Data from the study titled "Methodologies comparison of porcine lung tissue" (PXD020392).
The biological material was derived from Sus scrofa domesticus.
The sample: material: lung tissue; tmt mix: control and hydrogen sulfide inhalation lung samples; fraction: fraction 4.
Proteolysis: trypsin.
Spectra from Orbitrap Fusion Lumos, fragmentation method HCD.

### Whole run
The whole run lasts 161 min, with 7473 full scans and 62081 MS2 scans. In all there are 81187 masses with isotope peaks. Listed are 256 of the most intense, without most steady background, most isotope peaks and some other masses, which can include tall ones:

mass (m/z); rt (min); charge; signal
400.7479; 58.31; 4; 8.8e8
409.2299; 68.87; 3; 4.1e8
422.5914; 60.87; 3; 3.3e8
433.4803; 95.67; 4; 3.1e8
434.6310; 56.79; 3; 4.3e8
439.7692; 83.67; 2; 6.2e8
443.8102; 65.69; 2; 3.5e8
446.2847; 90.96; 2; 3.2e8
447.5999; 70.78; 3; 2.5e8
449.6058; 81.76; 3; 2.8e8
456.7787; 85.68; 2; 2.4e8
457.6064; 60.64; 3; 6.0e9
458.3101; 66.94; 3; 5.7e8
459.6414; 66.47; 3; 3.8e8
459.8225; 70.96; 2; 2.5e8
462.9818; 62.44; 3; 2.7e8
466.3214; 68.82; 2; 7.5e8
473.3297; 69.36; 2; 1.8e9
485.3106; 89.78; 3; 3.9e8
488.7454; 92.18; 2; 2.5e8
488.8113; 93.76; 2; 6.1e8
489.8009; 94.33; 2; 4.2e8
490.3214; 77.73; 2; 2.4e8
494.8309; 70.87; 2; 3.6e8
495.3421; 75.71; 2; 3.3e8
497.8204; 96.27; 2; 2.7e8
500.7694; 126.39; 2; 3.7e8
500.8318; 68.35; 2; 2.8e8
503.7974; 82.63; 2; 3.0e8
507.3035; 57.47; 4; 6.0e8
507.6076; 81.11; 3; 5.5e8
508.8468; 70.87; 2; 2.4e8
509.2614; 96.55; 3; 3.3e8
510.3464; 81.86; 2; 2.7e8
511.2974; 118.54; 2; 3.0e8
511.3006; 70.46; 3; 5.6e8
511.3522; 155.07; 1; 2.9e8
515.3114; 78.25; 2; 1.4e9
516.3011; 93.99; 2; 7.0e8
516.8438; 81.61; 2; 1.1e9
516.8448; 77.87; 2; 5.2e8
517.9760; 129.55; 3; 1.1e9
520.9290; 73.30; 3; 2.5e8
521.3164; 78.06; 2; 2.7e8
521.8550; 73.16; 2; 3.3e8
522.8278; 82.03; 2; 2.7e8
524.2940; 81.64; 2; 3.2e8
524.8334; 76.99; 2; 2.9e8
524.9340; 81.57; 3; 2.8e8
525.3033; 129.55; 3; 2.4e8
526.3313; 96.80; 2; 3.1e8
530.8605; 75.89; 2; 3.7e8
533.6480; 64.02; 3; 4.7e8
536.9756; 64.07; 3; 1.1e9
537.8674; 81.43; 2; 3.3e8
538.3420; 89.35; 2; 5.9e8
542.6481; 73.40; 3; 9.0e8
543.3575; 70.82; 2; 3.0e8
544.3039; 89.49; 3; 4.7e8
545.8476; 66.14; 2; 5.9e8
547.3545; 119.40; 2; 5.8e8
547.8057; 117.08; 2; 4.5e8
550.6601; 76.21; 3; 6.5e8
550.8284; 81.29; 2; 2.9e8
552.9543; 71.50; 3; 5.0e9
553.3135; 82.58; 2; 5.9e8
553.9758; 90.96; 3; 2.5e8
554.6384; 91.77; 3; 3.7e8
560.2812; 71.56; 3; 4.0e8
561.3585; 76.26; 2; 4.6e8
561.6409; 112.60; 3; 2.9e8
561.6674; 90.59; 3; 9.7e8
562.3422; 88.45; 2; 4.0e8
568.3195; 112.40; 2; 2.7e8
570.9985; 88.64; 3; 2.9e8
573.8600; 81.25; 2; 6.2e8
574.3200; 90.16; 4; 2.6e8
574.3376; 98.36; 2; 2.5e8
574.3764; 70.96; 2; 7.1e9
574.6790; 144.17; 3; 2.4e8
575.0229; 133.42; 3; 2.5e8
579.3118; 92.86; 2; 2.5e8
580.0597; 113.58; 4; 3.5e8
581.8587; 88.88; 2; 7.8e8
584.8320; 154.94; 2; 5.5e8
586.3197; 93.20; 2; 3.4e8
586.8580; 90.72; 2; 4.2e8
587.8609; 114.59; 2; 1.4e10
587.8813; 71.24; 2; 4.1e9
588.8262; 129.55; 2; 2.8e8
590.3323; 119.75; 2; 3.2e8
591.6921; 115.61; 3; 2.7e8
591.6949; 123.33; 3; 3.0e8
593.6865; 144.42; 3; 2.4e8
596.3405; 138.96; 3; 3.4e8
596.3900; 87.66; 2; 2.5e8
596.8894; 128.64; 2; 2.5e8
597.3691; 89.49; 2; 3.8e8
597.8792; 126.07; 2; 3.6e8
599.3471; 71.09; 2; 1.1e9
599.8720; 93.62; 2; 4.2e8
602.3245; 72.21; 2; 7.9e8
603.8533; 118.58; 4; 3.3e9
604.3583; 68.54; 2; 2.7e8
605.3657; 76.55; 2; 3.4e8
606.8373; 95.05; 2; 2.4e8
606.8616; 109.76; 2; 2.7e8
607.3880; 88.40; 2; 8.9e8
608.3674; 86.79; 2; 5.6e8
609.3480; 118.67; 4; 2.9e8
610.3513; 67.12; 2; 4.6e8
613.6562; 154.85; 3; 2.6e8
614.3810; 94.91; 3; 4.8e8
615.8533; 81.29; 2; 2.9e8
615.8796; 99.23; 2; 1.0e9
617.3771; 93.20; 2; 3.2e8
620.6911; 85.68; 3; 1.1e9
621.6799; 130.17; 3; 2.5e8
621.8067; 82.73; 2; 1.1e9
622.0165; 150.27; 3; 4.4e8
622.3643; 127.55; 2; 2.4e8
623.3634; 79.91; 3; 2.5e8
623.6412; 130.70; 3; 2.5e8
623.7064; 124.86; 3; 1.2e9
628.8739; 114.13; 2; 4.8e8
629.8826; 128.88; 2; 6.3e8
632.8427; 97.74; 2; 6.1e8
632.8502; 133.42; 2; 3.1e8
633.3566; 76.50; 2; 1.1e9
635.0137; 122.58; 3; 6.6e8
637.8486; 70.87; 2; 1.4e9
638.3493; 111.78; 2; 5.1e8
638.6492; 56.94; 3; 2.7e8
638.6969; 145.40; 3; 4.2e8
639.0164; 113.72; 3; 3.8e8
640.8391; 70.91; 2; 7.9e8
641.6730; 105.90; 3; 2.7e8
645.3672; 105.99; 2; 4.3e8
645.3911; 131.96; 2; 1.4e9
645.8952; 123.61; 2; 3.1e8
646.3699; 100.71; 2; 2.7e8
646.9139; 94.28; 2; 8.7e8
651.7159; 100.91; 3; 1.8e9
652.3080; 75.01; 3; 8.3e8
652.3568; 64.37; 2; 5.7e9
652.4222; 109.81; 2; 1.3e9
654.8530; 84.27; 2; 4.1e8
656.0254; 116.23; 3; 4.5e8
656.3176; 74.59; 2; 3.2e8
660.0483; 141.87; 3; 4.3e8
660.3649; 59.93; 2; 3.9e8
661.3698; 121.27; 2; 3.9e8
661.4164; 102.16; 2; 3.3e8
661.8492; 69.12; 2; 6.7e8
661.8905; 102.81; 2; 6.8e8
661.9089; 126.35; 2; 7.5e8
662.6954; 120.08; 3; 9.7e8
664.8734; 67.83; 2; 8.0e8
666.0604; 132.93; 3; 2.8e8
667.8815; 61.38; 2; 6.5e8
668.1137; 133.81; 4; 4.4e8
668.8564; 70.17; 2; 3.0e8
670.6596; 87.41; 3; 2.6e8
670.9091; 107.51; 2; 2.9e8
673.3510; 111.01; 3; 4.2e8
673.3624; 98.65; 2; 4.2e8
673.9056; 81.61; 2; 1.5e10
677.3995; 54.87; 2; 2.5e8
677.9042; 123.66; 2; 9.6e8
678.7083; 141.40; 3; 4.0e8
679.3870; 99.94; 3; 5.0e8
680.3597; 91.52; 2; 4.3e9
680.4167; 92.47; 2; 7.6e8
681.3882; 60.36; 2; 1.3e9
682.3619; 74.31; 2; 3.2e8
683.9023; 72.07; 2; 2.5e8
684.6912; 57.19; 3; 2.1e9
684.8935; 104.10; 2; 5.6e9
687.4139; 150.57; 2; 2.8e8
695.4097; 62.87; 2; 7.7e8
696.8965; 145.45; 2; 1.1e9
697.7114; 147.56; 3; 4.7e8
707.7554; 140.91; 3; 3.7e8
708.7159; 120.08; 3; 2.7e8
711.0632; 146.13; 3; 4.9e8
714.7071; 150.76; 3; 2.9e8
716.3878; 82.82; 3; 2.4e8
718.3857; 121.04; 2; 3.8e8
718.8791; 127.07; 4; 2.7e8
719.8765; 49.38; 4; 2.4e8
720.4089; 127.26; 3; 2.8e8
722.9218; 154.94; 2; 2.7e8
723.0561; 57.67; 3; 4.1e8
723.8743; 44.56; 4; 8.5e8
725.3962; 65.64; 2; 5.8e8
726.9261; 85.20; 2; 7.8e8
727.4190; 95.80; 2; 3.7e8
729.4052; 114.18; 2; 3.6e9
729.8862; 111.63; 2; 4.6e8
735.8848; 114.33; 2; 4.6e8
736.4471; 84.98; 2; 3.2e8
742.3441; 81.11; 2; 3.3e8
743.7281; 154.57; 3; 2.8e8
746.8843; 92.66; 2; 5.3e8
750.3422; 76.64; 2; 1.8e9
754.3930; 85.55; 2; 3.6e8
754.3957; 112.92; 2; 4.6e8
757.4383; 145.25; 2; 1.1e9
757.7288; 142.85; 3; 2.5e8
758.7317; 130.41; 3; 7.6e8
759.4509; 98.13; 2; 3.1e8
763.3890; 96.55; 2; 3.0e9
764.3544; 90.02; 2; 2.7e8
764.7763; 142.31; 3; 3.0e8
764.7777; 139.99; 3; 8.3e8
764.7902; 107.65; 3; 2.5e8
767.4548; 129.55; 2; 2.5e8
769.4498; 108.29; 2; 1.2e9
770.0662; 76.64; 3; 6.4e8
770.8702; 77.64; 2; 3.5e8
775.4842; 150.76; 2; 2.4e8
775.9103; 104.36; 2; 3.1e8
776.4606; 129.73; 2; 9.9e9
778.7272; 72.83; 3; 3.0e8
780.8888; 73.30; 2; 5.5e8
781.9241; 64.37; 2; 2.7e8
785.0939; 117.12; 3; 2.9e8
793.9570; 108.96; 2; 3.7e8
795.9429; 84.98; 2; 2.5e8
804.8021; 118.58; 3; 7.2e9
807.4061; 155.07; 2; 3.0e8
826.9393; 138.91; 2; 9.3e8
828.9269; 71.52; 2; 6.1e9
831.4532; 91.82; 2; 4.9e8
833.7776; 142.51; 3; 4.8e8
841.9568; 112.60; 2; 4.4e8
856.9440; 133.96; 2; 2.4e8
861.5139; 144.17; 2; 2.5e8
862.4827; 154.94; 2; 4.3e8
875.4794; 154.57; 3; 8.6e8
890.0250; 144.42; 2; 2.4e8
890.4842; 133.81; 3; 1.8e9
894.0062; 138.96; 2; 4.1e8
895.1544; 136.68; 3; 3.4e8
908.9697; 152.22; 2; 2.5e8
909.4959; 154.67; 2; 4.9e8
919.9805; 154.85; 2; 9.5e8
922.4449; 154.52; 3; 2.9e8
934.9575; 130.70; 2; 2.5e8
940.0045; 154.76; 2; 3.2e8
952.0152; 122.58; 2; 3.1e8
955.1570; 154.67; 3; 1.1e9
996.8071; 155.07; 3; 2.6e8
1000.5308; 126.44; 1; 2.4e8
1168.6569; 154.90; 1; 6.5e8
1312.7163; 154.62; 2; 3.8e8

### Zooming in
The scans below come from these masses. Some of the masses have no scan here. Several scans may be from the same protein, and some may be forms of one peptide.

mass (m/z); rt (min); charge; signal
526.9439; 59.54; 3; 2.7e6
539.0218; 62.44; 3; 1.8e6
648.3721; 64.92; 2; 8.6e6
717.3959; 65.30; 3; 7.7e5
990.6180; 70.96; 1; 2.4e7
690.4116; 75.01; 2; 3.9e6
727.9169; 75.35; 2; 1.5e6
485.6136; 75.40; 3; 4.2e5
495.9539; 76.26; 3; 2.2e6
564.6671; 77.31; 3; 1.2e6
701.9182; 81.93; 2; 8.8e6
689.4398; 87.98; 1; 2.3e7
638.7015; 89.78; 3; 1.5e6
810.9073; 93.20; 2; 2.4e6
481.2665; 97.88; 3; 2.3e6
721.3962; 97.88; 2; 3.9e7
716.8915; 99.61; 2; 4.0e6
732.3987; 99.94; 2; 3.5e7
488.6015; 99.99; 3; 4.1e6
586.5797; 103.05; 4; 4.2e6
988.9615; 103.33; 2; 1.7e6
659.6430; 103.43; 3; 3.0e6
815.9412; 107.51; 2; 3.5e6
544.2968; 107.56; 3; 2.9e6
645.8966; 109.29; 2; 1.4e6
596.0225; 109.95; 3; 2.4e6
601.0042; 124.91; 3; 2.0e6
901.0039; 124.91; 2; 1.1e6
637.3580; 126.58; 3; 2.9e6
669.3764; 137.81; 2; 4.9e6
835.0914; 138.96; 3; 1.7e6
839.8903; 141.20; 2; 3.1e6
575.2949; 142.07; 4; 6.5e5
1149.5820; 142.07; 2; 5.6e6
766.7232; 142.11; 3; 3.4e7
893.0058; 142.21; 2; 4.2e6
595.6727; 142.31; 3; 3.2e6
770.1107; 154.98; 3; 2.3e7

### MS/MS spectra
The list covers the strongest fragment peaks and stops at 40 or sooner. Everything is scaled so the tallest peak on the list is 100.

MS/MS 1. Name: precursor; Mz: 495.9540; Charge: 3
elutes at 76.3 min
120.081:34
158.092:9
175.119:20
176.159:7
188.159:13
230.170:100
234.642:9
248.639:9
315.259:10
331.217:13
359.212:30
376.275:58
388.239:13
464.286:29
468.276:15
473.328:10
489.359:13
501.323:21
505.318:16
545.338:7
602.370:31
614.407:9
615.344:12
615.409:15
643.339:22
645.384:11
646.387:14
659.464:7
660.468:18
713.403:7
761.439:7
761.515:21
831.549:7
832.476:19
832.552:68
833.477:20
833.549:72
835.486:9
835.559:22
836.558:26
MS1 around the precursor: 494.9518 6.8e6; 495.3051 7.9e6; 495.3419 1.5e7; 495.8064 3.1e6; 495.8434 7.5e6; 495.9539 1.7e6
Labelled peaks: y1 at 376.275, y2 at 505.318, y3 at 602.370, b1 at 359.212, b2++ at 248.639, b3 at 643.339, y4-NH3 at 713.403, a1 at 331.217, a2 at 468.276, a3 at 615.344, imm(F) at 120.081, whole tag at 230.170
Candidate peptides:
1) (+229.16)-EHFLQPEK(+229.16), 99%

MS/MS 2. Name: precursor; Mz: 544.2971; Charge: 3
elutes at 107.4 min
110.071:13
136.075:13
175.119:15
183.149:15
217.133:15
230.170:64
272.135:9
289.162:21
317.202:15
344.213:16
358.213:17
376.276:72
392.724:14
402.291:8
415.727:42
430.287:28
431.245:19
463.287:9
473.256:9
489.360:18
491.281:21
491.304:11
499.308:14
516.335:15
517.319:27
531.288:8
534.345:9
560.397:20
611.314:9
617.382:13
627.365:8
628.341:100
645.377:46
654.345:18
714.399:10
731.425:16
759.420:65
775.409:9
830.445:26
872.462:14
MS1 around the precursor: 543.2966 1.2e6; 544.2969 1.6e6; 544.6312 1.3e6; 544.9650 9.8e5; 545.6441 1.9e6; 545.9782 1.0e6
Labelled peaks: y1 at 175.119, y2 at 289.162, y4 at 531.288, y5 at 628.341, y6 at 775.409, y7 at 872.462, b1 at 317.202, b2 at 430.287, b3 at 517.319, b4 at 645.377, b5 at 759.420, y2-NH3 at 272.135, y5-NH3 at 611.314, b3-H2O at 499.308, b4-H2O at 627.365, a2 at 402.291, a4 at 617.382, a5 at 731.425, int. FPI at 358.213, whole tag at 230.170
Candidate peptides:
1) (+229.16)-SISQNPFPIENR, 99%

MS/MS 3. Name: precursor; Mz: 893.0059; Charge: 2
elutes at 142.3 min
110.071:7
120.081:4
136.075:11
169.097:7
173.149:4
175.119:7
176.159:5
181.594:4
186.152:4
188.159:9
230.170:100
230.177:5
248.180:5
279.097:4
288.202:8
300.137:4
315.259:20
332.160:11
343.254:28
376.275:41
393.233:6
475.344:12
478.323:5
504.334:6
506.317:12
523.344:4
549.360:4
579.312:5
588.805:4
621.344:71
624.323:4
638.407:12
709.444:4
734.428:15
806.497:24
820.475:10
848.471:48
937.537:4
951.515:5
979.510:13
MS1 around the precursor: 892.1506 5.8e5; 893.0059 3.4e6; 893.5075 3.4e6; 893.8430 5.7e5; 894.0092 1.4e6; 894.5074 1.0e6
Labelled peaks: y1 at 376.275, y2 at 475.344, y3 at 638.407, y4 at 709.444, y5 at 806.497, y6 at 937.537, b1 at 343.254, b2 at 506.317, b3 at 621.344, b4 at 734.428, b5 at 848.471, b6 at 979.510, a1 at 315.259, a2 at 478.323, a5 at 820.475, a6 at 951.515, int. PA at 169.097, int. YD at 279.097, int. MPA at 300.137, int. PAY at 332.160, imm(Y) at 136.075, whole tag at 230.170
Candidate peptides:
1) (+229.16)-LYDLNMPAYVK(+229.16), 99%

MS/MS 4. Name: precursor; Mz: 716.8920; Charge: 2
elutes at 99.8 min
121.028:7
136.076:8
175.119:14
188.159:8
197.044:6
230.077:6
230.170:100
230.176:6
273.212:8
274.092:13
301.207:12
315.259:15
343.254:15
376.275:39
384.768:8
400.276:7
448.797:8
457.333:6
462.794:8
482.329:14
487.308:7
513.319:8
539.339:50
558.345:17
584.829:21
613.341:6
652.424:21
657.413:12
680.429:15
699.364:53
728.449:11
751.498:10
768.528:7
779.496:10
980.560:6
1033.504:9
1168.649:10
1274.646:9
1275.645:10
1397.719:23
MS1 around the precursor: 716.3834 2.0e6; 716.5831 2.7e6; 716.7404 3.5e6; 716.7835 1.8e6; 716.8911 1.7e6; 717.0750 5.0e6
Labelled peaks: y1 at 175.119, y9 at 1033.504, b1 at 301.207, b2 at 400.276, b3 at 487.308, b4 at 558.345, b5 at 657.413, b6 at 728.449, a1 at 273.212, whole tag at 230.170
Candidate peptides:
1) (+229.16)-AVSAVASQWER, 99%

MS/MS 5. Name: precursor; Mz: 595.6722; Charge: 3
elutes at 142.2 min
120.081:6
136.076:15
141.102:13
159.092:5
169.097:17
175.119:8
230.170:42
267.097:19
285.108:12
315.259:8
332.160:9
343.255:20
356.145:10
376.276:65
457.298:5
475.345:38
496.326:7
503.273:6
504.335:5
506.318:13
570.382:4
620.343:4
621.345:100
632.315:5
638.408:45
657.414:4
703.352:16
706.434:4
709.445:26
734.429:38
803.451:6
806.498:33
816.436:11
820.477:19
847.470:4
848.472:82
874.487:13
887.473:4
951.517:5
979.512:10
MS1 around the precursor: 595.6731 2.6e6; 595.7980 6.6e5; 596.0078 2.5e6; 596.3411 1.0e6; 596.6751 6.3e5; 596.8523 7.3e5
Same neutral mass as scan 3, at another charge and at about the same time. The peaks in common include that scan's b4, b5, b6, y1, y2, y3, y4 and y5.
Labelled peaks: y1 at 376.276, y2 at 475.345, y3 at 638.408, y4 at 709.445, y5 at 806.498, b1 at 343.255, b2 at 506.318, b3 at 621.345, b4 at 734.429, b5 at 848.472, b6 at 979.512, a1 at 315.259, a4 at 706.434, a5 at 820.477, a6 at 951.517, int. PA-CO at 141.102, int. PA at 169.097, int. PAY at 332.160, imm(Y) at 136.076, whole tag at 230.170
Candidate peptides:
1) (+229.16)-LYDLNMPAYVK(+229.16), 99%

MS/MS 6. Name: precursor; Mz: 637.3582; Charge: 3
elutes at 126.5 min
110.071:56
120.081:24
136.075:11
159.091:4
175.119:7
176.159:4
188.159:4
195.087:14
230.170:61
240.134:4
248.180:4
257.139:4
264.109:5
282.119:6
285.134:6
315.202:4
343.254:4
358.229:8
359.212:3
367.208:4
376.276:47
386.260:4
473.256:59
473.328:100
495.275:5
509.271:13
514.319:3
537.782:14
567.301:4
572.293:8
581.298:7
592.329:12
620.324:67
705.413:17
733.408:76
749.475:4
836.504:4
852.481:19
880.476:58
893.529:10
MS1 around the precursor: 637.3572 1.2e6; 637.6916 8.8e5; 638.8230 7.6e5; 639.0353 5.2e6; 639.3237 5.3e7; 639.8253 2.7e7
Labelled peaks: y1 at 376.276, y2 at 473.328, y4 at 749.475, y5 at 836.504, y6 at 893.529, b1 at 358.229, b2 at 473.256, b3 at 620.324, b4 at 733.408, b5 at 880.476, b6++ at 509.271, b7++ at 537.782, b8++ at 581.298, b8-H2O++ at 572.293, a3 at 592.329, a4 at 705.413, a5 at 852.481, int. HG at 195.087, int. FH-CO at 257.139, int. HGS-H2O at 264.109, int. HGS at 282.119, int. FH at 285.134, imm(H) at 110.071, imm(F) at 120.081, imm(Y) at 136.075, whole tag at 230.170
Candidate peptides:
1) (+229.16)-QDFLFHGSIYPK(+229.16), 99%

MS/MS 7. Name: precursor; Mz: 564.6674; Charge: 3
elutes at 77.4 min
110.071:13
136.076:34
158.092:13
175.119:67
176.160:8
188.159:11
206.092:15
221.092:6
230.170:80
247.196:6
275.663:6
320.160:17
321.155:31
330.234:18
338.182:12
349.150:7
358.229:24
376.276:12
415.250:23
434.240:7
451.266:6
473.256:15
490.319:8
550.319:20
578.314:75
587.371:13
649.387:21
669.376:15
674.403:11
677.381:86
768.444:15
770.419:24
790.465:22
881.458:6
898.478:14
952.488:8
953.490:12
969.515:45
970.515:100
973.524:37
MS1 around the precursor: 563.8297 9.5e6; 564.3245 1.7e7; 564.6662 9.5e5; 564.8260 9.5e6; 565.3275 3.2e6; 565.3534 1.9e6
Labelled peaks: y1 at 376.276, y2 at 490.319, y3 at 587.371, y4 at 674.403, b1 at 358.229, b2 at 473.256, b4 at 669.376, b5 at 768.444, a1 at 330.234, imm(H) at 110.071, whole tag at 230.170
Candidate peptides:
1) (+229.16)-QDPVVHLSPNK(+229.16), 99%

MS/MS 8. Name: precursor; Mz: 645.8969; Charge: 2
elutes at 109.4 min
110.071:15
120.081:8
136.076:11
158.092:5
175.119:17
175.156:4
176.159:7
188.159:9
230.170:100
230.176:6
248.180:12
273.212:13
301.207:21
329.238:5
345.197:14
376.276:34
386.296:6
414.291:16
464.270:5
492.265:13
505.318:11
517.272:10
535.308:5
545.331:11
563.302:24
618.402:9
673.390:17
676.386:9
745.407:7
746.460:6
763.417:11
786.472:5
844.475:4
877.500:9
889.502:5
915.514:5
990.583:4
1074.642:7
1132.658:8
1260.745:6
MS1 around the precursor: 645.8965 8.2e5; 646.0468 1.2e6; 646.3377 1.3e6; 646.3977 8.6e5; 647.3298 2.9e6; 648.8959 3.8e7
Labelled peaks: y1 at 376.276, y2 at 505.318, y3 at 618.402, y4 at 746.460, y5 at 877.500, y6 at 990.583, b1 at 301.207, b2 at 414.291, b3 at 545.331, b4 at 673.390, b5 at 786.472, b6 at 915.514, a1 at 273.212, a2 at 386.296, whole tag at 230.170
Candidate peptides:
1) (+229.16)-ALMQLEK(+229.16), 99%
Probably co-isolated: (+229.16)-DFAISVTVK(+229.16)PSSAR [z=3] - y1 at 175.119, b2 at 492.265, y5 at 517.272, b3 at 563.302, b4 at 676.386, b5 at 763.417, y8 at 1074.642, y10 at 1260.745

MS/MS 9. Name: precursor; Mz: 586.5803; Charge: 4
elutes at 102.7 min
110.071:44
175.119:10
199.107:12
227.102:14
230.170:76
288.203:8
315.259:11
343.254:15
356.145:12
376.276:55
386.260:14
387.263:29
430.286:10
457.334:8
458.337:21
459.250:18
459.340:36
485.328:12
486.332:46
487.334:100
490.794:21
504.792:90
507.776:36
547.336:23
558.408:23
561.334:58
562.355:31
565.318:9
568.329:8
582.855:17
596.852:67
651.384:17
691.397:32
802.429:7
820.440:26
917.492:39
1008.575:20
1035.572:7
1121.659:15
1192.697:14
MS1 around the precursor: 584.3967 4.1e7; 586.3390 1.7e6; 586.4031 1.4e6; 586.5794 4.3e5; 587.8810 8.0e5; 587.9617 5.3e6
Labelled peaks: y1 at 376.276, y2 at 562.355, y3 at 691.397, y4 at 820.440, y5 at 917.492, y5++ at 459.250, y6++ at 507.776, b4 at 1008.575, b4++ at 504.792, b5 at 1121.659, b5++ at 561.334, b6 at 1192.697, b6++ at 596.852, y4-H2O at 802.429, int. PE-CO at 199.107, int. PE at 227.102, int. PEE at 356.145, imm(H) at 110.071, whole tag at 230.170
Candidate peptides:
1) (+229.16)-EK(+229.16)YELAHPPEEWK(+229.16), 99%

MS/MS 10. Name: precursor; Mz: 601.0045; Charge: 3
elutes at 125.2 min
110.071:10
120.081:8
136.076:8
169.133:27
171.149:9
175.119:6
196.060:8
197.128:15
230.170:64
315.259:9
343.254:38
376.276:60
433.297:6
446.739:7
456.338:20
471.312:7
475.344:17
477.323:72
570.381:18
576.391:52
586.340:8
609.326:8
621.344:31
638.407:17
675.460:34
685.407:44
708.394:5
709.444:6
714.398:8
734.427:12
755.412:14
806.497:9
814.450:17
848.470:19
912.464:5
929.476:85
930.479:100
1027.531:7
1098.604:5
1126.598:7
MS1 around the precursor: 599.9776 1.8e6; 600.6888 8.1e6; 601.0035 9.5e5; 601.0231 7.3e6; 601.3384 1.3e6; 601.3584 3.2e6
Relative to scan 3, the neutral mass is about 15.99 Da heavier. The peaks in common include that scan's b3, b4, b5, y1, y2, y3, y4 and y5.
Labelled peaks: y1 at 376.276, y2 at 475.344, y3 at 638.407, y4 at 709.444, y5 at 806.497, b1 at 343.254, b3 at 621.344, b4 at 734.427, b5 at 848.470, a1 at 315.259, imm(Y) at 136.076, whole tag at 230.170
Candidate peptides:
1) (+229.16)-LYDLNM(+15.99)PAYVK(+229.16), 99%
Probably co-isolated: (+229.16)-LLNDEDPVVVTK(+229.16) [z=3] - b2 at 456.338, y2 at 477.323, b3 at 570.381, y3 at 576.391, y4 at 675.460, b4 at 685.407, b5 at 814.450, b6 at 929.476

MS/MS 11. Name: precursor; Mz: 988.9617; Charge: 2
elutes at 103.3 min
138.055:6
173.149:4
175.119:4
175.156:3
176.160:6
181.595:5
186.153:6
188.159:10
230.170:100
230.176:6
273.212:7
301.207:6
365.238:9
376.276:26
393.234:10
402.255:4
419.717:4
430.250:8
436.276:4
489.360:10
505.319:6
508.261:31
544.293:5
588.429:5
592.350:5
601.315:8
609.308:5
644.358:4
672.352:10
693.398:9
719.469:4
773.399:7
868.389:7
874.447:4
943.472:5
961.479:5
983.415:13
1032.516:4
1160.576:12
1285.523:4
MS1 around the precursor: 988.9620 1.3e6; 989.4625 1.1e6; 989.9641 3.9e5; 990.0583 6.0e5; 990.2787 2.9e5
Labelled peaks: y1 at 376.276, y2 at 505.319, y3 at 592.350, y4 at 693.398, b1 at 393.234, b2 at 508.261, b3 at 609.308, b6 at 868.389, b7 at 983.415, a1 at 365.238, whole tag at 230.170
Candidate peptides:
1) (+229.16)-YDTGSDDWDTSEK(+229.16), 99%

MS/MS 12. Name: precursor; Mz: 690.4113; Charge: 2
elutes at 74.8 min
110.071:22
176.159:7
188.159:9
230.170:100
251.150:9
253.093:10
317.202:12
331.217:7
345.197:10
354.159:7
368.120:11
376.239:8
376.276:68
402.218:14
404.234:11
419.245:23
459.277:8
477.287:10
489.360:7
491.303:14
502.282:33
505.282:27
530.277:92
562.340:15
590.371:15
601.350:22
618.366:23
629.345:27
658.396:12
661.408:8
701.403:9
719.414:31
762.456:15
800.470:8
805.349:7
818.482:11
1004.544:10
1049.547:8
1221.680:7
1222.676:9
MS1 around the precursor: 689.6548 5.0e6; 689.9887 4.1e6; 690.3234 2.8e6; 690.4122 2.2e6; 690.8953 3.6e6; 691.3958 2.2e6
Labelled peaks: y1 at 376.276, y2 at 491.303, y3 at 562.340, y4 at 661.408, y5 at 762.456, b1 at 317.202, b2 at 404.234, b3 at 505.282, b4 at 618.366, b5 at 719.414, b6 at 818.482, b8 at 1004.544, b5-H2O at 701.403, b6-H2O at 800.470, a2 at 376.239, a3 at 477.287, a4 at 590.371, whole tag at 230.170
Candidate peptides:
1) (+229.16)-SSTITVADK(+229.16), 99%

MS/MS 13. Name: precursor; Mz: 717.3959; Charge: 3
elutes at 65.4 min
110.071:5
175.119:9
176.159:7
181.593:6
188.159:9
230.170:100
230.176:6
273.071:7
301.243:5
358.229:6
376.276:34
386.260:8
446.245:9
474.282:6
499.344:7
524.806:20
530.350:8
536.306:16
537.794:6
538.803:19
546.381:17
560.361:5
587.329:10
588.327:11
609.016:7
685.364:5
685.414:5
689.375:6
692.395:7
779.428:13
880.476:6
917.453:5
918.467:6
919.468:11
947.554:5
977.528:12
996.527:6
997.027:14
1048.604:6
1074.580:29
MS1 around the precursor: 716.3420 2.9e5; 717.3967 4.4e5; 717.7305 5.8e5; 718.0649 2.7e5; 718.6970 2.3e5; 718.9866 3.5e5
Labelled peaks: y1 at 376.276, y2 at 536.306, y4 at 692.395, y5 at 779.428, y6 at 880.476, y7 at 977.528, y8 at 1074.580, y8++ at 537.794, b2 at 446.245, b5 at 947.554, b5++ at 474.282, b6++ at 538.803, b7++ at 587.329, whole tag at 230.170
Candidate peptides:
1) (+229.16)-SESGK(+229.16)EPPTSGVC(+57.02)K(+229.16), 99%

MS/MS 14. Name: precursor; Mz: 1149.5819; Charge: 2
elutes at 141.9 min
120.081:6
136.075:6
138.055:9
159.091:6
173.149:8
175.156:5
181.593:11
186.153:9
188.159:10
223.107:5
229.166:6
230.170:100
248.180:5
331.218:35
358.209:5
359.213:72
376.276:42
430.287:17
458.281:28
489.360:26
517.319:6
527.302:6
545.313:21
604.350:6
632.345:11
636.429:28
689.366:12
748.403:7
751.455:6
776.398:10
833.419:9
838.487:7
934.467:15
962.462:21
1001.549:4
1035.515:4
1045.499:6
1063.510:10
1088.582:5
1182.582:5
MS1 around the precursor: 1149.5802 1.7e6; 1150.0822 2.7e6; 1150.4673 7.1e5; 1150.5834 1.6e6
Labelled peaks: y1 at 376.276, y2 at 489.360, y3 at 636.429, y4 at 751.455, y5 at 838.487, y6 at 1001.549, y7 at 1088.582, b1 at 359.213, b2 at 458.281, b3 at 545.313, b4 at 632.345, b5 at 689.366, b6 at 776.398, b7 at 833.419, b8 at 962.462, b9 at 1063.510, b3-H2O at 527.302, b9-H2O at 1045.499, a1 at 331.218, a2 at 430.287, a3 at 517.319, a4 at 604.350, a6 at 748.403, a8 at 934.467, a9 at 1035.515, imm(F) at 120.081, imm(Y) at 136.075, whole tag at 230.170
Candidate peptides:
1) (+229.16)-EVSSGSGETFSYSDFLK(+229.16), 99%

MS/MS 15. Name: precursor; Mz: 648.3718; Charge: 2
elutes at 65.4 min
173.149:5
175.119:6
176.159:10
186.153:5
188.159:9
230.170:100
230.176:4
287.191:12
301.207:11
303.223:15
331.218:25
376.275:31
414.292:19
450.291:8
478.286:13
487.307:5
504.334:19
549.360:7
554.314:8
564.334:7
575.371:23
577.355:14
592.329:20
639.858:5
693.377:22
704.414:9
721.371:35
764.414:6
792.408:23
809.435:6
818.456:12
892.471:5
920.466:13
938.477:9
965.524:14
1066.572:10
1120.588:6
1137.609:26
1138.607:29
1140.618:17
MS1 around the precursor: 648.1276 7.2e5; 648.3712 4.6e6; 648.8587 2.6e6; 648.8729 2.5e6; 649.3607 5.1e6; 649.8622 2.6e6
Labelled peaks: y1 at 376.275, y2 at 504.334, y3 at 575.371, y4 at 704.414, y5 at 818.456, y6 at 965.524, b1 at 331.218, b2 at 478.286, b3 at 592.329, b4 at 721.371, b5 at 792.408, b6 at 920.466, y2-NH3 at 487.307, a1 at 303.223, a2 at 450.291, a3 at 564.334, a4 at 693.377, a5 at 764.414, a6 at 892.471, p-NH3++ at 639.858, whole tag at 230.170
Candidate peptides:
1) (+229.16)-TFNEAQK(+229.16), 99%

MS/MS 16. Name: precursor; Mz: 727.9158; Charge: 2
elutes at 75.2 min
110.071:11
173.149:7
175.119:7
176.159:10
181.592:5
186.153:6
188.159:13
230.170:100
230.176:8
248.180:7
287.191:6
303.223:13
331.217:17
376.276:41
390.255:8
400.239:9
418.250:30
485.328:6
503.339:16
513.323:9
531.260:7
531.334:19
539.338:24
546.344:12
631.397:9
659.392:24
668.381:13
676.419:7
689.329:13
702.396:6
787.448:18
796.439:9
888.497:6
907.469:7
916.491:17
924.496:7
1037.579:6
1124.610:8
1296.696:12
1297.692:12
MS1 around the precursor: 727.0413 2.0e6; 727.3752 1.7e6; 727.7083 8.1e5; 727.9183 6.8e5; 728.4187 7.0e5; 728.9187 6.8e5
Labelled peaks: y1 at 376.276, y2 at 539.338, y3 at 668.381, y4 at 796.439, y5 at 924.496, y6 at 1037.579, y7 at 1124.610, b1 at 331.217, b2 at 418.250, b3 at 531.334, b4 at 659.392, b5 at 787.448, b6 at 916.491, y5-NH3 at 907.469, b2-H2O at 400.239, b3-H2O at 513.323, a1 at 303.223, a2 at 390.255, a3 at 503.339, a4 at 631.397, a6 at 888.497, whole tag at 230.170
Candidate peptides:
1) (+229.16)-TSLQQEYK(+229.16), 99%

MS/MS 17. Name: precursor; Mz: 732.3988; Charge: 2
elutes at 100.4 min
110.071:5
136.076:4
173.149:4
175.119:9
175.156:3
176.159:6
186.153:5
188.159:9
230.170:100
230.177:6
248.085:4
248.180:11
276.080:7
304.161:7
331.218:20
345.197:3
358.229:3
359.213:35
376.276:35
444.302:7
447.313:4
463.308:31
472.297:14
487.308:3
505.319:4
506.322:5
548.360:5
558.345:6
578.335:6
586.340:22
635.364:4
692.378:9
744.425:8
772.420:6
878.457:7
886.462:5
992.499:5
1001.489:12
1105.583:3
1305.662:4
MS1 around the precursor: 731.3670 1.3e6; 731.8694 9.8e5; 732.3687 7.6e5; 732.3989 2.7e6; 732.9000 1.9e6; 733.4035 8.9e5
Labelled peaks: y1 at 376.276, y2 at 463.308, y3 at 578.335, y4 at 692.378, y5 at 878.457, y6 at 992.499, y7 at 1105.583, b1 at 359.213, b2 at 472.297, b3 at 586.340, b4 at 772.420, b5 at 886.462, b6 at 1001.489, a1 at 331.218, a2 at 444.302, a3 at 558.345, a4 at 744.425, whole tag at 230.170
Candidate peptides:
1) (+229.16)-ELNWNDSK(+229.16), 99%

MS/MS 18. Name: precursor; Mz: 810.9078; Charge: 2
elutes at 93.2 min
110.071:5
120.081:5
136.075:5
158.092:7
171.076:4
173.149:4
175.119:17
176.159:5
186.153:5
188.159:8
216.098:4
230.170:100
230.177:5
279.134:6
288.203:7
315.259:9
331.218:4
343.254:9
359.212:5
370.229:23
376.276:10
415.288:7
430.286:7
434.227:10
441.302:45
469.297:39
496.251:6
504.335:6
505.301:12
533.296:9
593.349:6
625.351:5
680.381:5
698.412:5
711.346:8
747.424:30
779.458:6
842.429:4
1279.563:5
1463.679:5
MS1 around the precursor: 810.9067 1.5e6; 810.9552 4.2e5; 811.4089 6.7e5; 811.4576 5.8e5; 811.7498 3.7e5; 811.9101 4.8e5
Labelled peaks: y1 at 175.119, y4 at 496.251, b1 at 343.254, b2 at 430.286, b3 at 593.349, b4 at 680.381, y1-NH3 at 158.092, a1 at 315.259, imm(F) at 120.081, imm(Y) at 136.075, whole tag at 230.170
Candidate peptides:
1) (+229.16)-LSYSTSQEFSSR, 99%

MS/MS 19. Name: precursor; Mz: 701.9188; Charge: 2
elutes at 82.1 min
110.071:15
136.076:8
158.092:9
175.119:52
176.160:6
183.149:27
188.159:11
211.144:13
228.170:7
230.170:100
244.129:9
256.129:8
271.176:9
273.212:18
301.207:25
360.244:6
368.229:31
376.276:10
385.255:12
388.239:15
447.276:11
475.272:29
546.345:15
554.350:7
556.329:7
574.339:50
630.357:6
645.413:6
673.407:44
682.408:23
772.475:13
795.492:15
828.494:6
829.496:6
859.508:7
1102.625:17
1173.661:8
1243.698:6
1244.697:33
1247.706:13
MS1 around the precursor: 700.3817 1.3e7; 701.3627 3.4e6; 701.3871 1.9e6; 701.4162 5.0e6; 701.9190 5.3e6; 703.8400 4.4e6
Labelled peaks: y1 at 175.119, y3 at 385.255, y6 at 630.357, y8 at 828.494, b1 at 301.207, b2 at 388.239, b3 at 475.272, b4 at 574.339, b5 at 673.407, b6 at 772.475, b7 at 859.508, y1-NH3 at 158.092, y2-NH3 at 271.176, y3-NH3 at 368.229, b4-H2O at 556.329, a1 at 273.212, a2 at 360.244, a3 at 447.276, a4 at 546.345, a5 at 645.413, int. PI-CO at 183.149, int. PI at 211.144, int. VSG at 244.129, int. GTP at 256.129, whole tag at 230.170, y8 M+1 at 829.496
Candidate peptides:
1) (+229.16)-ASSVVVSGTPIR with an M+1 precursor, 90%

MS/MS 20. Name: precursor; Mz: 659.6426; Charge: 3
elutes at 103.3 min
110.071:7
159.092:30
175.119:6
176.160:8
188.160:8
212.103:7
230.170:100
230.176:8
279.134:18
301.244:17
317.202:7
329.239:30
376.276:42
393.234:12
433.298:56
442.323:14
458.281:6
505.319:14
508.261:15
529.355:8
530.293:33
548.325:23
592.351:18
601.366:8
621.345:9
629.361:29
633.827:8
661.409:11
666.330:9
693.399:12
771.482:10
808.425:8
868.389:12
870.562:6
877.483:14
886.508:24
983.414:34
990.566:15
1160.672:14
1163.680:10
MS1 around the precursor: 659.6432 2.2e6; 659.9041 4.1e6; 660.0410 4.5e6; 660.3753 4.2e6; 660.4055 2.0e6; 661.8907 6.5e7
Same neutral mass as scan 11, at another charge and at about the same time. The peaks in common include scan 11's b1, b2, b6, b7, y1, y2, y3 and y4.
Labelled peaks: y1 at 376.276, y2 at 505.319, y3 at 592.351, y4 at 693.399, y5 at 808.425, b1 at 393.234, b2 at 508.261, b4 at 666.330, b6 at 868.389, b7 at 983.414, imm(W) at 159.092, whole tag at 230.170
Candidate peptides:
1) (+229.16)-YDTGSDDWDTSEK(+229.16), 99%

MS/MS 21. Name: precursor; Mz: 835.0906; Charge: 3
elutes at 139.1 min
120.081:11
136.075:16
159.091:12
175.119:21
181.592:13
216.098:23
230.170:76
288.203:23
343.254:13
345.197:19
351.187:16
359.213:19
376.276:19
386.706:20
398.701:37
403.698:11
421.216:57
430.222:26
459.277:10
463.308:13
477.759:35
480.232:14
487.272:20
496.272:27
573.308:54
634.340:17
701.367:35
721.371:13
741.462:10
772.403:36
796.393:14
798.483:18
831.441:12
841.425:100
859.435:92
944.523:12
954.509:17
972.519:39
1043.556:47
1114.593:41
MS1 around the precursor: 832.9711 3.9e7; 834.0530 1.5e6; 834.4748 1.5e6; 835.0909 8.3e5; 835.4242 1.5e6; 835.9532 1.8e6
Labelled peaks: y1 at 175.119, y2 at 288.203, y7 at 741.462, y8 at 798.483, b1 at 359.213, b2 at 496.272, b4 at 796.393, b4++ at 398.701, b5++ at 480.232, imm(F) at 120.081, imm(Y) at 136.075, imm(W) at 159.091, whole tag at 230.170
Candidate peptides:
1) (+229.16)-EHWNYFGADENLGPVAVSIR, 90%

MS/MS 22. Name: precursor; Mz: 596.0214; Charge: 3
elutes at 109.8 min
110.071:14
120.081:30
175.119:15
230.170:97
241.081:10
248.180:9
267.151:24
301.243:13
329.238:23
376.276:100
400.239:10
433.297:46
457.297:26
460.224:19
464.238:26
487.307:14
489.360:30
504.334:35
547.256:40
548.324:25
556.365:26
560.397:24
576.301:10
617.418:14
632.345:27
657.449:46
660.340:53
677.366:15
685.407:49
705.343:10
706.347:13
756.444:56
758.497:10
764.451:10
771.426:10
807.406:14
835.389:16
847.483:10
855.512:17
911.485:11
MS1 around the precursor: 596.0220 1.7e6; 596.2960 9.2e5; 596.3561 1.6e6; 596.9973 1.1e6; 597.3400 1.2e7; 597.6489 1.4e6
Labelled peaks: y1 at 376.276, y2 at 504.334, y3 at 617.418, b1 at 329.238, b2 at 457.297, b3 at 556.365, b4 at 685.407, b5 at 756.444, b6 at 855.512, y2-NH3 at 487.307, a1 at 301.243, whole tag at 230.170
Candidate peptides:
1) (+229.16)-VQVEAVEGGALQK(+229.16), 99%
Probably co-isolated: (+229.16)-DDSLFSSEEDGK(+229.16) [z=3] - y2 at 433.297, b2 at 460.224, b3 at 547.256, y3 at 548.324, b4 at 660.340, y4 at 677.366, b5 at 807.406

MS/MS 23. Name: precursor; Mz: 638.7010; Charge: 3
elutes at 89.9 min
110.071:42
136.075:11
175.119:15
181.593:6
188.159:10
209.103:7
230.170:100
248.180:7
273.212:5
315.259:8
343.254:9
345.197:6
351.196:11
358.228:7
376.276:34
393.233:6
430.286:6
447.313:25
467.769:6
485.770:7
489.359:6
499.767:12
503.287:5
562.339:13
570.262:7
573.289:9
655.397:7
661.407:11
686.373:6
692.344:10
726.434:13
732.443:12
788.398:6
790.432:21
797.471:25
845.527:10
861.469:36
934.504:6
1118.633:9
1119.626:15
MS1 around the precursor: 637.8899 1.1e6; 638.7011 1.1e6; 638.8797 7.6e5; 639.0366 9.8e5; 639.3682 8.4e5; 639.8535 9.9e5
Labelled peaks: y1 at 376.276, y2 at 447.313, y3 at 562.339, y4 at 661.407, y5 at 732.443, y6 at 845.527, b1 at 358.228, b5 at 790.432, b6 at 861.469, b7++ at 499.767, y2-NH3 at 430.286, b4-CH4SO at 655.397, b5-CH4SO at 726.434, b6-CH4SO at 797.471, int. AH at 209.103, imm(H) at 110.071, whole tag at 230.170
Candidate peptides:
1) (+229.16)-QM(+15.99)LTAAHALAVDAK(+229.16), 99%

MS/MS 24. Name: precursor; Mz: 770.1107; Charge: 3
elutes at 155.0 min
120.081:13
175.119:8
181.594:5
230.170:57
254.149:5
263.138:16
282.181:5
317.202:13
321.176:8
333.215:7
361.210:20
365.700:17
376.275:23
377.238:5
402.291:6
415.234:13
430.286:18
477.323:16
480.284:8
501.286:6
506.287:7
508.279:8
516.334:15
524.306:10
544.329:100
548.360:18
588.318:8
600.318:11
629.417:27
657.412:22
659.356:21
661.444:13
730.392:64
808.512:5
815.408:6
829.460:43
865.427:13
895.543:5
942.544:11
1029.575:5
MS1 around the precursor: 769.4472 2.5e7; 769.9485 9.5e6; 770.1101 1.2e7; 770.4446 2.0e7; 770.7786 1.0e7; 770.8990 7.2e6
Labelled peaks: y1 at 376.275, y2 at 477.323, y3 at 548.360, y4 at 661.444, y5 at 808.512, y6 at 895.543, b3 at 501.286, b4 at 588.318, b5 at 659.356, b6 at 730.392, b7 at 829.460, b8 at 942.544, b9 at 1029.575, a1 at 317.202, imm(F) at 120.081, whole tag at 230.170
Candidate peptides:
1) (+229.16)-DGVSAAVISAELASFLATK(+229.16), 99%

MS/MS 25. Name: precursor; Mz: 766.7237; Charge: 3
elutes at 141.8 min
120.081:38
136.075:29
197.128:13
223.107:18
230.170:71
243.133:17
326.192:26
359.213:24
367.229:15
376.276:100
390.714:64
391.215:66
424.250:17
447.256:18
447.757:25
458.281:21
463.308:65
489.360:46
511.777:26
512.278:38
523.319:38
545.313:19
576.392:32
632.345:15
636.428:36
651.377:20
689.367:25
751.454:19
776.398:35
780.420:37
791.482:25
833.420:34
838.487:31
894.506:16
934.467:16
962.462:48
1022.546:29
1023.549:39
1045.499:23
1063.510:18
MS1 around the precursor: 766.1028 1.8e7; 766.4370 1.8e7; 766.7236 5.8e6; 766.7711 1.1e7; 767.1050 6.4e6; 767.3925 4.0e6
Same neutral mass as scan 14, at another charge and at about the same time. Recurring here: scan 14's b7, b8, b9, y1, y2, y3, y4 and y5.
Labelled peaks: y1 at 376.276, y2 at 489.360, y3 at 636.428, y4 at 751.454, y5 at 838.487, b1 at 359.213, b2 at 458.281, b3 at 545.313, b4 at 632.345, b5 at 689.367, b6 at 776.398, b7 at 833.420, b8 at 962.462, b9 at 1063.510, y4-H2O++ at 367.229, b9-H2O at 1045.499, a8 at 934.467, imm(F) at 120.081, imm(Y) at 136.075, whole tag at 230.170
Candidate peptides:
1) (+229.16)-EVSSGSGETFSYSDFLK(+229.16), 99%

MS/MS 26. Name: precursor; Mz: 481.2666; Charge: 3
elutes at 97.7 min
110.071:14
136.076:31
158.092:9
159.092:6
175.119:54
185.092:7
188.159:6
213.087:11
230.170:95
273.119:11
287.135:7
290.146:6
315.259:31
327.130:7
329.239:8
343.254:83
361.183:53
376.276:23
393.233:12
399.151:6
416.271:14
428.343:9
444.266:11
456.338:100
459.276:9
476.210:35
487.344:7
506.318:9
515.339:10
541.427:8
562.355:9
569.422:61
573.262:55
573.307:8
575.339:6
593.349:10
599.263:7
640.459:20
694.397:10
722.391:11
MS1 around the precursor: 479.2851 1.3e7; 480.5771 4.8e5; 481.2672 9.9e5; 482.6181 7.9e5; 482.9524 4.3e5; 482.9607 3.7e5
Labelled peaks: y1 at 175.119, y2 at 290.146, y3 at 361.183, y4 at 476.210, y5 at 573.262, y5++ at 287.135, b1 at 343.254, b2 at 456.338, b3 at 569.422, b4 at 640.459, y1-NH3 at 158.092, y2-NH3 at 273.119, a1 at 315.259, a2 at 428.343, a3 at 541.427, int. DP-CO at 185.092, int. DP at 213.087, int. NDP at 327.130, int. DPDA at 399.151, whole tag at 230.170
Candidate peptides:
1) (+229.16)-IILANDPDADR, 99%

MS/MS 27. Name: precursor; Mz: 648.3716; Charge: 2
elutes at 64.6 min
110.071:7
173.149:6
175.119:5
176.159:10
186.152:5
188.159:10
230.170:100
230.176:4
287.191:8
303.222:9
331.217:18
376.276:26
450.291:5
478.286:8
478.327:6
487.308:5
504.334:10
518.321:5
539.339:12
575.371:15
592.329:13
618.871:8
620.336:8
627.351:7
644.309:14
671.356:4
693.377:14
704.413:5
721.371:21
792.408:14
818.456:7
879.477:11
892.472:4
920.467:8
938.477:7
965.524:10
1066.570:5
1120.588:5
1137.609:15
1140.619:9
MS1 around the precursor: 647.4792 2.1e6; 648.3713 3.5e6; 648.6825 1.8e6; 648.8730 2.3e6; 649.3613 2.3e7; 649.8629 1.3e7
Same precursor as scan 15. Shared peaks include that scan's b5, b6, y1, y2, y3, y4, y5 and y6.
Labelled peaks: y1 at 376.276, y2 at 504.334, y3 at 575.371, y4 at 704.413, y5 at 818.456, y6 at 965.524, b1 at 331.217, b2 at 478.286, b3 at 592.329, b4 at 721.371, b5 at 792.408, b6 at 920.467, y2-NH3 at 487.308, a1 at 303.222, a2 at 450.291, a4 at 693.377, a6 at 892.472, whole tag at 230.170
Candidate peptides:
1) (+229.16)-TFNEAQK(+229.16), 99%

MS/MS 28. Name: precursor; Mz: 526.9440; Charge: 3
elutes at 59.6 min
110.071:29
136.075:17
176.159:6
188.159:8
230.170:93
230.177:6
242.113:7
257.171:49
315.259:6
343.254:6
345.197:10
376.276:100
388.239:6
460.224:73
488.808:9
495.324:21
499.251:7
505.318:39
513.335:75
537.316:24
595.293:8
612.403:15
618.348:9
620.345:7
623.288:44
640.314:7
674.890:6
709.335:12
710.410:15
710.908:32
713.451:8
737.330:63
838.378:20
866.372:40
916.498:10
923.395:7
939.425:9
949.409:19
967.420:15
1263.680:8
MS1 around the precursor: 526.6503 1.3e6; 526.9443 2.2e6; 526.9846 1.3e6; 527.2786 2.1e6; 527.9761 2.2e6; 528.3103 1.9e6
Labelled peaks: y1 at 376.276, y2 at 513.335, y2++ at 257.171, y3 at 612.403, y4 at 713.451, b1 at 345.197, b2 at 460.224, b3 at 623.288, b4 at 737.330, b5 at 866.372, b6 at 967.420, y2-H2O at 495.324, b6-H2O at 949.409, a3 at 595.293, a4 at 709.335, a5 at 838.378, a6 at 939.425, imm(H) at 110.071, imm(Y) at 136.075, whole tag at 230.170
Candidate peptides:
1) (+229.16)-DDYNETVHK(+229.16), 99%

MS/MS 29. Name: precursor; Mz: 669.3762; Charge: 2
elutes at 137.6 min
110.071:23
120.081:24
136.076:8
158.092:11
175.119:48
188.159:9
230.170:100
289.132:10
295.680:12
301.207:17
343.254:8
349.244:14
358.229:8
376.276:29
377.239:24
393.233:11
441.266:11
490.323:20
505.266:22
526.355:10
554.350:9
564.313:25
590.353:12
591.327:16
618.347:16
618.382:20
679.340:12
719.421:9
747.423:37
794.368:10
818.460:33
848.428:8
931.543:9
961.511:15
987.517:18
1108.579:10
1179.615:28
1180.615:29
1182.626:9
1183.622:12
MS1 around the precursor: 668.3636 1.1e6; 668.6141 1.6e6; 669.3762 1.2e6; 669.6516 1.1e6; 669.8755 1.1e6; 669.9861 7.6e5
Labelled peaks: y1 at 175.119, y5 at 591.327, y7 at 848.428, y8 at 961.511, b1 at 377.239, b2 at 490.323, b3 at 618.382, b4 at 747.423, b5 at 818.460, b6 at 931.543, y1-NH3 at 158.092, y2-NH3 at 289.132, a1 at 349.244, imm(F) at 120.081, whole tag at 230.170
Candidate peptides:
1) (+229.16)-FLQEALTMR, 99%

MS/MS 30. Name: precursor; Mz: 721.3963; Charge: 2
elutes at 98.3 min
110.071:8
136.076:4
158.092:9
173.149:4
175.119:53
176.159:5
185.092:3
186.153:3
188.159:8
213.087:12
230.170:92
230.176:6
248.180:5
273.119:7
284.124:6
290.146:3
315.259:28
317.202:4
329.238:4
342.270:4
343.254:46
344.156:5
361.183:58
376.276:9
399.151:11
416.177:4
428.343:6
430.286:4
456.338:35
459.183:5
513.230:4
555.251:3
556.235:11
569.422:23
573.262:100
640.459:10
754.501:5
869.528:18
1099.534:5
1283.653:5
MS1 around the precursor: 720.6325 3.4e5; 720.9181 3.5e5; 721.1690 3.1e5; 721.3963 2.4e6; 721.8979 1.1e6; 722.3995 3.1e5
The same neutral mass as scan 26, in a different charge state. Recurring here: that scan's b1, b2, b3, b4, y1, y2, y3 and y5.
Labelled peaks: y1 at 175.119, y2 at 290.146, y3 at 361.183, y5 at 573.262, y10 at 1099.534, b1 at 343.254, b2 at 456.338, b3 at 569.422, b4 at 640.459, b5 at 754.501, b6 at 869.528, y1-NH3 at 158.092, y2-NH3 at 273.119, y3-NH3 at 344.156, y4-NH3 at 459.183, y5-H2O at 555.251, y5-NH3 at 556.235, a1 at 315.259, a2 at 428.343, int. DP-CO at 185.092, int. DP at 213.087, int. PDA at 284.124, int. DPDA at 399.151, whole tag at 230.170
Candidate peptides:
1) (+229.16)-IILANDPDADR, 99%

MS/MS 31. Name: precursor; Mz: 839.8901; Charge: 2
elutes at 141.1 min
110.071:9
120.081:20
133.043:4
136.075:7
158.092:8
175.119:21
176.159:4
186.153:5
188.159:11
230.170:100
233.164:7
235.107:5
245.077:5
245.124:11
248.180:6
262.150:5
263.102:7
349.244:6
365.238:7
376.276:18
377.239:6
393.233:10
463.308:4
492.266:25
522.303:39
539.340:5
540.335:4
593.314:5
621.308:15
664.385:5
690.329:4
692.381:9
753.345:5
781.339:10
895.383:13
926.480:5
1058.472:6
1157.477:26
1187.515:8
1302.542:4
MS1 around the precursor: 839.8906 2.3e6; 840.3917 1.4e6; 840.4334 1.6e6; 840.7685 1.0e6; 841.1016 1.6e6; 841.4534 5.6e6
Labelled peaks: y1 at 175.119, y2 at 262.150, y4 at 522.303, y8 at 1058.472, y9 at 1187.515, y10 at 1302.542, b1 at 377.239, b2 at 492.266, b3 at 621.308, b4 at 781.339, b5 at 895.383, b7 at 1157.477, y1-NH3 at 158.092, y2-NH3 at 245.124, a1 at 349.244, a3 at 593.314, a4 at 753.345, int. FD-CO at 235.107, int. DE at 245.077, int. FD at 263.102, imm(F) at 120.081, imm(C(cam)) at 133.043, whole tag at 230.170
Candidate peptides:
1) (+229.16)-FDEC(+57.02)NFDFISR, 99%

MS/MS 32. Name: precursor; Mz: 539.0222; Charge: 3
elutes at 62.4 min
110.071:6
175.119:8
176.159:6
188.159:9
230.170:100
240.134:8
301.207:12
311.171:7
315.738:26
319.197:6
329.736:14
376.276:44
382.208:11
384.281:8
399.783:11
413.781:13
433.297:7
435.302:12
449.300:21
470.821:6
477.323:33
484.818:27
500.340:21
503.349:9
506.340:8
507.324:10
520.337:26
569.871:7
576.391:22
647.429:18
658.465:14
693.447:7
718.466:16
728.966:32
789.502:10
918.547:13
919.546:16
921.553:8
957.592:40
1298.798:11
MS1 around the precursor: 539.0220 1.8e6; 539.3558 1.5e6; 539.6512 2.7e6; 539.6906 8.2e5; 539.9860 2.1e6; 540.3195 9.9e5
Labelled peaks: y1 at 376.276, y2 at 477.323, y3 at 576.391, b1 at 301.207, b7++ at 520.337, b8++ at 569.871, whole tag at 230.170
Candidate peptides:
1) (+229.16)-AGVPK(+229.16)AGVTK(+229.16), 60%
2) (+229.16)-AGVPK(+229.16)GAVTK(+229.16), 5%
These differ by one swap of neighbours.

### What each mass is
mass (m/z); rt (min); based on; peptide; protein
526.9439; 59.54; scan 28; (+229.16)-DDYNETVHK(+229.16); TBK1
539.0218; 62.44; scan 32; (+229.16)-AGVPK(+229.16)AGVTK(+229.16) (uncertain); Collagen alpha-1(I) chain (A0A8D0ZGU1), if the peptide is right
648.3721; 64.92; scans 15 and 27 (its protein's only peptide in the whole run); (+229.16)-TFNEAQK(+229.16); C-type lectin domain-containing protein (A0A286ZIU8) (rests on one peptide)
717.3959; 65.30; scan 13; (+229.16)-SESGK(+229.16)EPPTSGVC(+57.02)K(+229.16); Cytochrome b5 (A0A4X1SFP3)
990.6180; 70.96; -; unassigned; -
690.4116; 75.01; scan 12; (+229.16)-SSTITVADK(+229.16); phosphoinositide 5-phosphatase (A0A4X1VWJ4)
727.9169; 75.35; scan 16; (+229.16)-TSLQQEYK(+229.16); PTK2
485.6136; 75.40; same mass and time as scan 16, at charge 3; (+229.16)-TSLQQEYK(+229.16); PTK2
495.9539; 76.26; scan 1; (+229.16)-EHFLQPEK(+229.16); PGM2
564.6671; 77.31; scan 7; (+229.16)-QDPVVHLSPNK(+229.16); SIPA1L1
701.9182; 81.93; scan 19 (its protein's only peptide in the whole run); (+229.16)-ASSVVVSGTPIR with an M+1 precursor; Fumarylacetoacetase (A0A480KHP3) (rests on one peptide)
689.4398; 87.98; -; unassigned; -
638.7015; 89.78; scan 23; (+229.16)-QM(+15.99)LTAAHALAVDAK(+229.16); PTK2
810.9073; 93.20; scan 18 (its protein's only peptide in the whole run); (+229.16)-LSYSTSQEFSSR; FAM171A1 (rests on one peptide)
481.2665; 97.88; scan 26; (+229.16)-IILANDPDADR; PGM2
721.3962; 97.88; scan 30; (+229.16)-IILANDPDADR; PGM2
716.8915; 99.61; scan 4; (+229.16)-AVSAVASQWER; OSBPL2
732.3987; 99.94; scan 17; (+229.16)-ELNWNDSK(+229.16); GPD2
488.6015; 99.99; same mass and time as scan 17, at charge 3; (+229.16)-ELNWNDSK(+229.16); GPD2
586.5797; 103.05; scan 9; (+229.16)-EK(+229.16)YELAHPPEEWK(+229.16); PTK2
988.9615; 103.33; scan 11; (+229.16)-YDTGSDDWDTSEK(+229.16); phosphoinositide 5-phosphatase (A0A4X1VWJ4)
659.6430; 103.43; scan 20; (+229.16)-YDTGSDDWDTSEK(+229.16); phosphoinositide 5-phosphatase (A0A4X1VWJ4)
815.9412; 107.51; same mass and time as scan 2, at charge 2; (+229.16)-SISQNPFPIENR; NPLOC4
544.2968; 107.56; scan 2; (+229.16)-SISQNPFPIENR; NPLOC4
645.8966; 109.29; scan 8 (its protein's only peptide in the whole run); (+229.16)-ALMQLEK(+229.16); MAU2 (rests on one peptide)
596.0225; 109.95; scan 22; (+229.16)-VQVEAVEGGALQK(+229.16); Nucleotide exchange factor SIL1 (A0A8D1AAE5)
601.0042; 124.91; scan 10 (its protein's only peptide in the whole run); (+229.16)-LYDLNM(+15.99)PAYVK(+229.16); NCK1 (rests on one peptide)
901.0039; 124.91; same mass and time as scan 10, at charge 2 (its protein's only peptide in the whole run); (+229.16)-LYDLNM(+15.99)PAYVK(+229.16); NCK1 (rests on one peptide)
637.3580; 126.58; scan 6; (+229.16)-QDFLFHGSIYPK(+229.16); OSBPL2
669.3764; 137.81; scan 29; (+229.16)-FLQEALTMR; PTK2
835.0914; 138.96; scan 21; (+229.16)-EHWNYFGADENLGPVAVSIR; SIPA1L1
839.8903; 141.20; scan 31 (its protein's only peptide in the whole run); (+229.16)-FDEC(+57.02)NFDFISR; CD59 (rests on one peptide)
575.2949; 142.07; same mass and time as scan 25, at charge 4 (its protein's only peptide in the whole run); (+229.16)-EVSSGSGETFSYSDFLK(+229.16); Allograft inflammatory factor 1 (Q9GK83) (rests on one peptide)
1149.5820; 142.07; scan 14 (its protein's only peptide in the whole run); (+229.16)-EVSSGSGETFSYSDFLK(+229.16); Allograft inflammatory factor 1 (Q9GK83) (rests on one peptide)
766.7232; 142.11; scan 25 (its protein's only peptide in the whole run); (+229.16)-EVSSGSGETFSYSDFLK(+229.16); Allograft inflammatory factor 1 (Q9GK83) (rests on one peptide)
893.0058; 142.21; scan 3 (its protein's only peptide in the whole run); (+229.16)-LYDLNMPAYVK(+229.16); NCK1 (rests on one peptide)
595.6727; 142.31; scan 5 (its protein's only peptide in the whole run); (+229.16)-LYDLNMPAYVK(+229.16); NCK1 (rests on one peptide)
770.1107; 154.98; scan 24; (+229.16)-DGVSAAVISAELASFLATK(+229.16); PGM2

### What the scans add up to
- Scans 1, 24, 26 and 30: 3 peptides of Phosphoglucomutase 2 (PGM2, A0A4X1V2W4). These scans cover residues 329-339, 451-469 and 609-616 of its 624 residues.
- Scans 4 and 6: 2 peptides of Oxysterol-binding protein (OSBPL2, A0A8D1V387). These scans cover residues 174-184 and 229-240 of its 517 residues.
- Scans 7 and 21: 2 peptides of Signal induced proliferation associated 1 like 1 (SIPA1L1, A0A4X1U128). These scans cover residues 500-519 and 1272-1282 of its 1811 residues.
- Scans 9, 16, 23 and 29: 4 peptides of Focal adhesion kinase 1 (PTK2, A0A8D1RSF8). These scans cover residues 135-147, 535-543, 1077-1084 and 1086-1099 of its 1119 residues.
- Scans 11, 12 and 20: 2 peptides of phosphoinositide 5-phosphatase (A0A4X1VWJ4). These scans cover residues 187-195 and 467-479 of its 931 residues.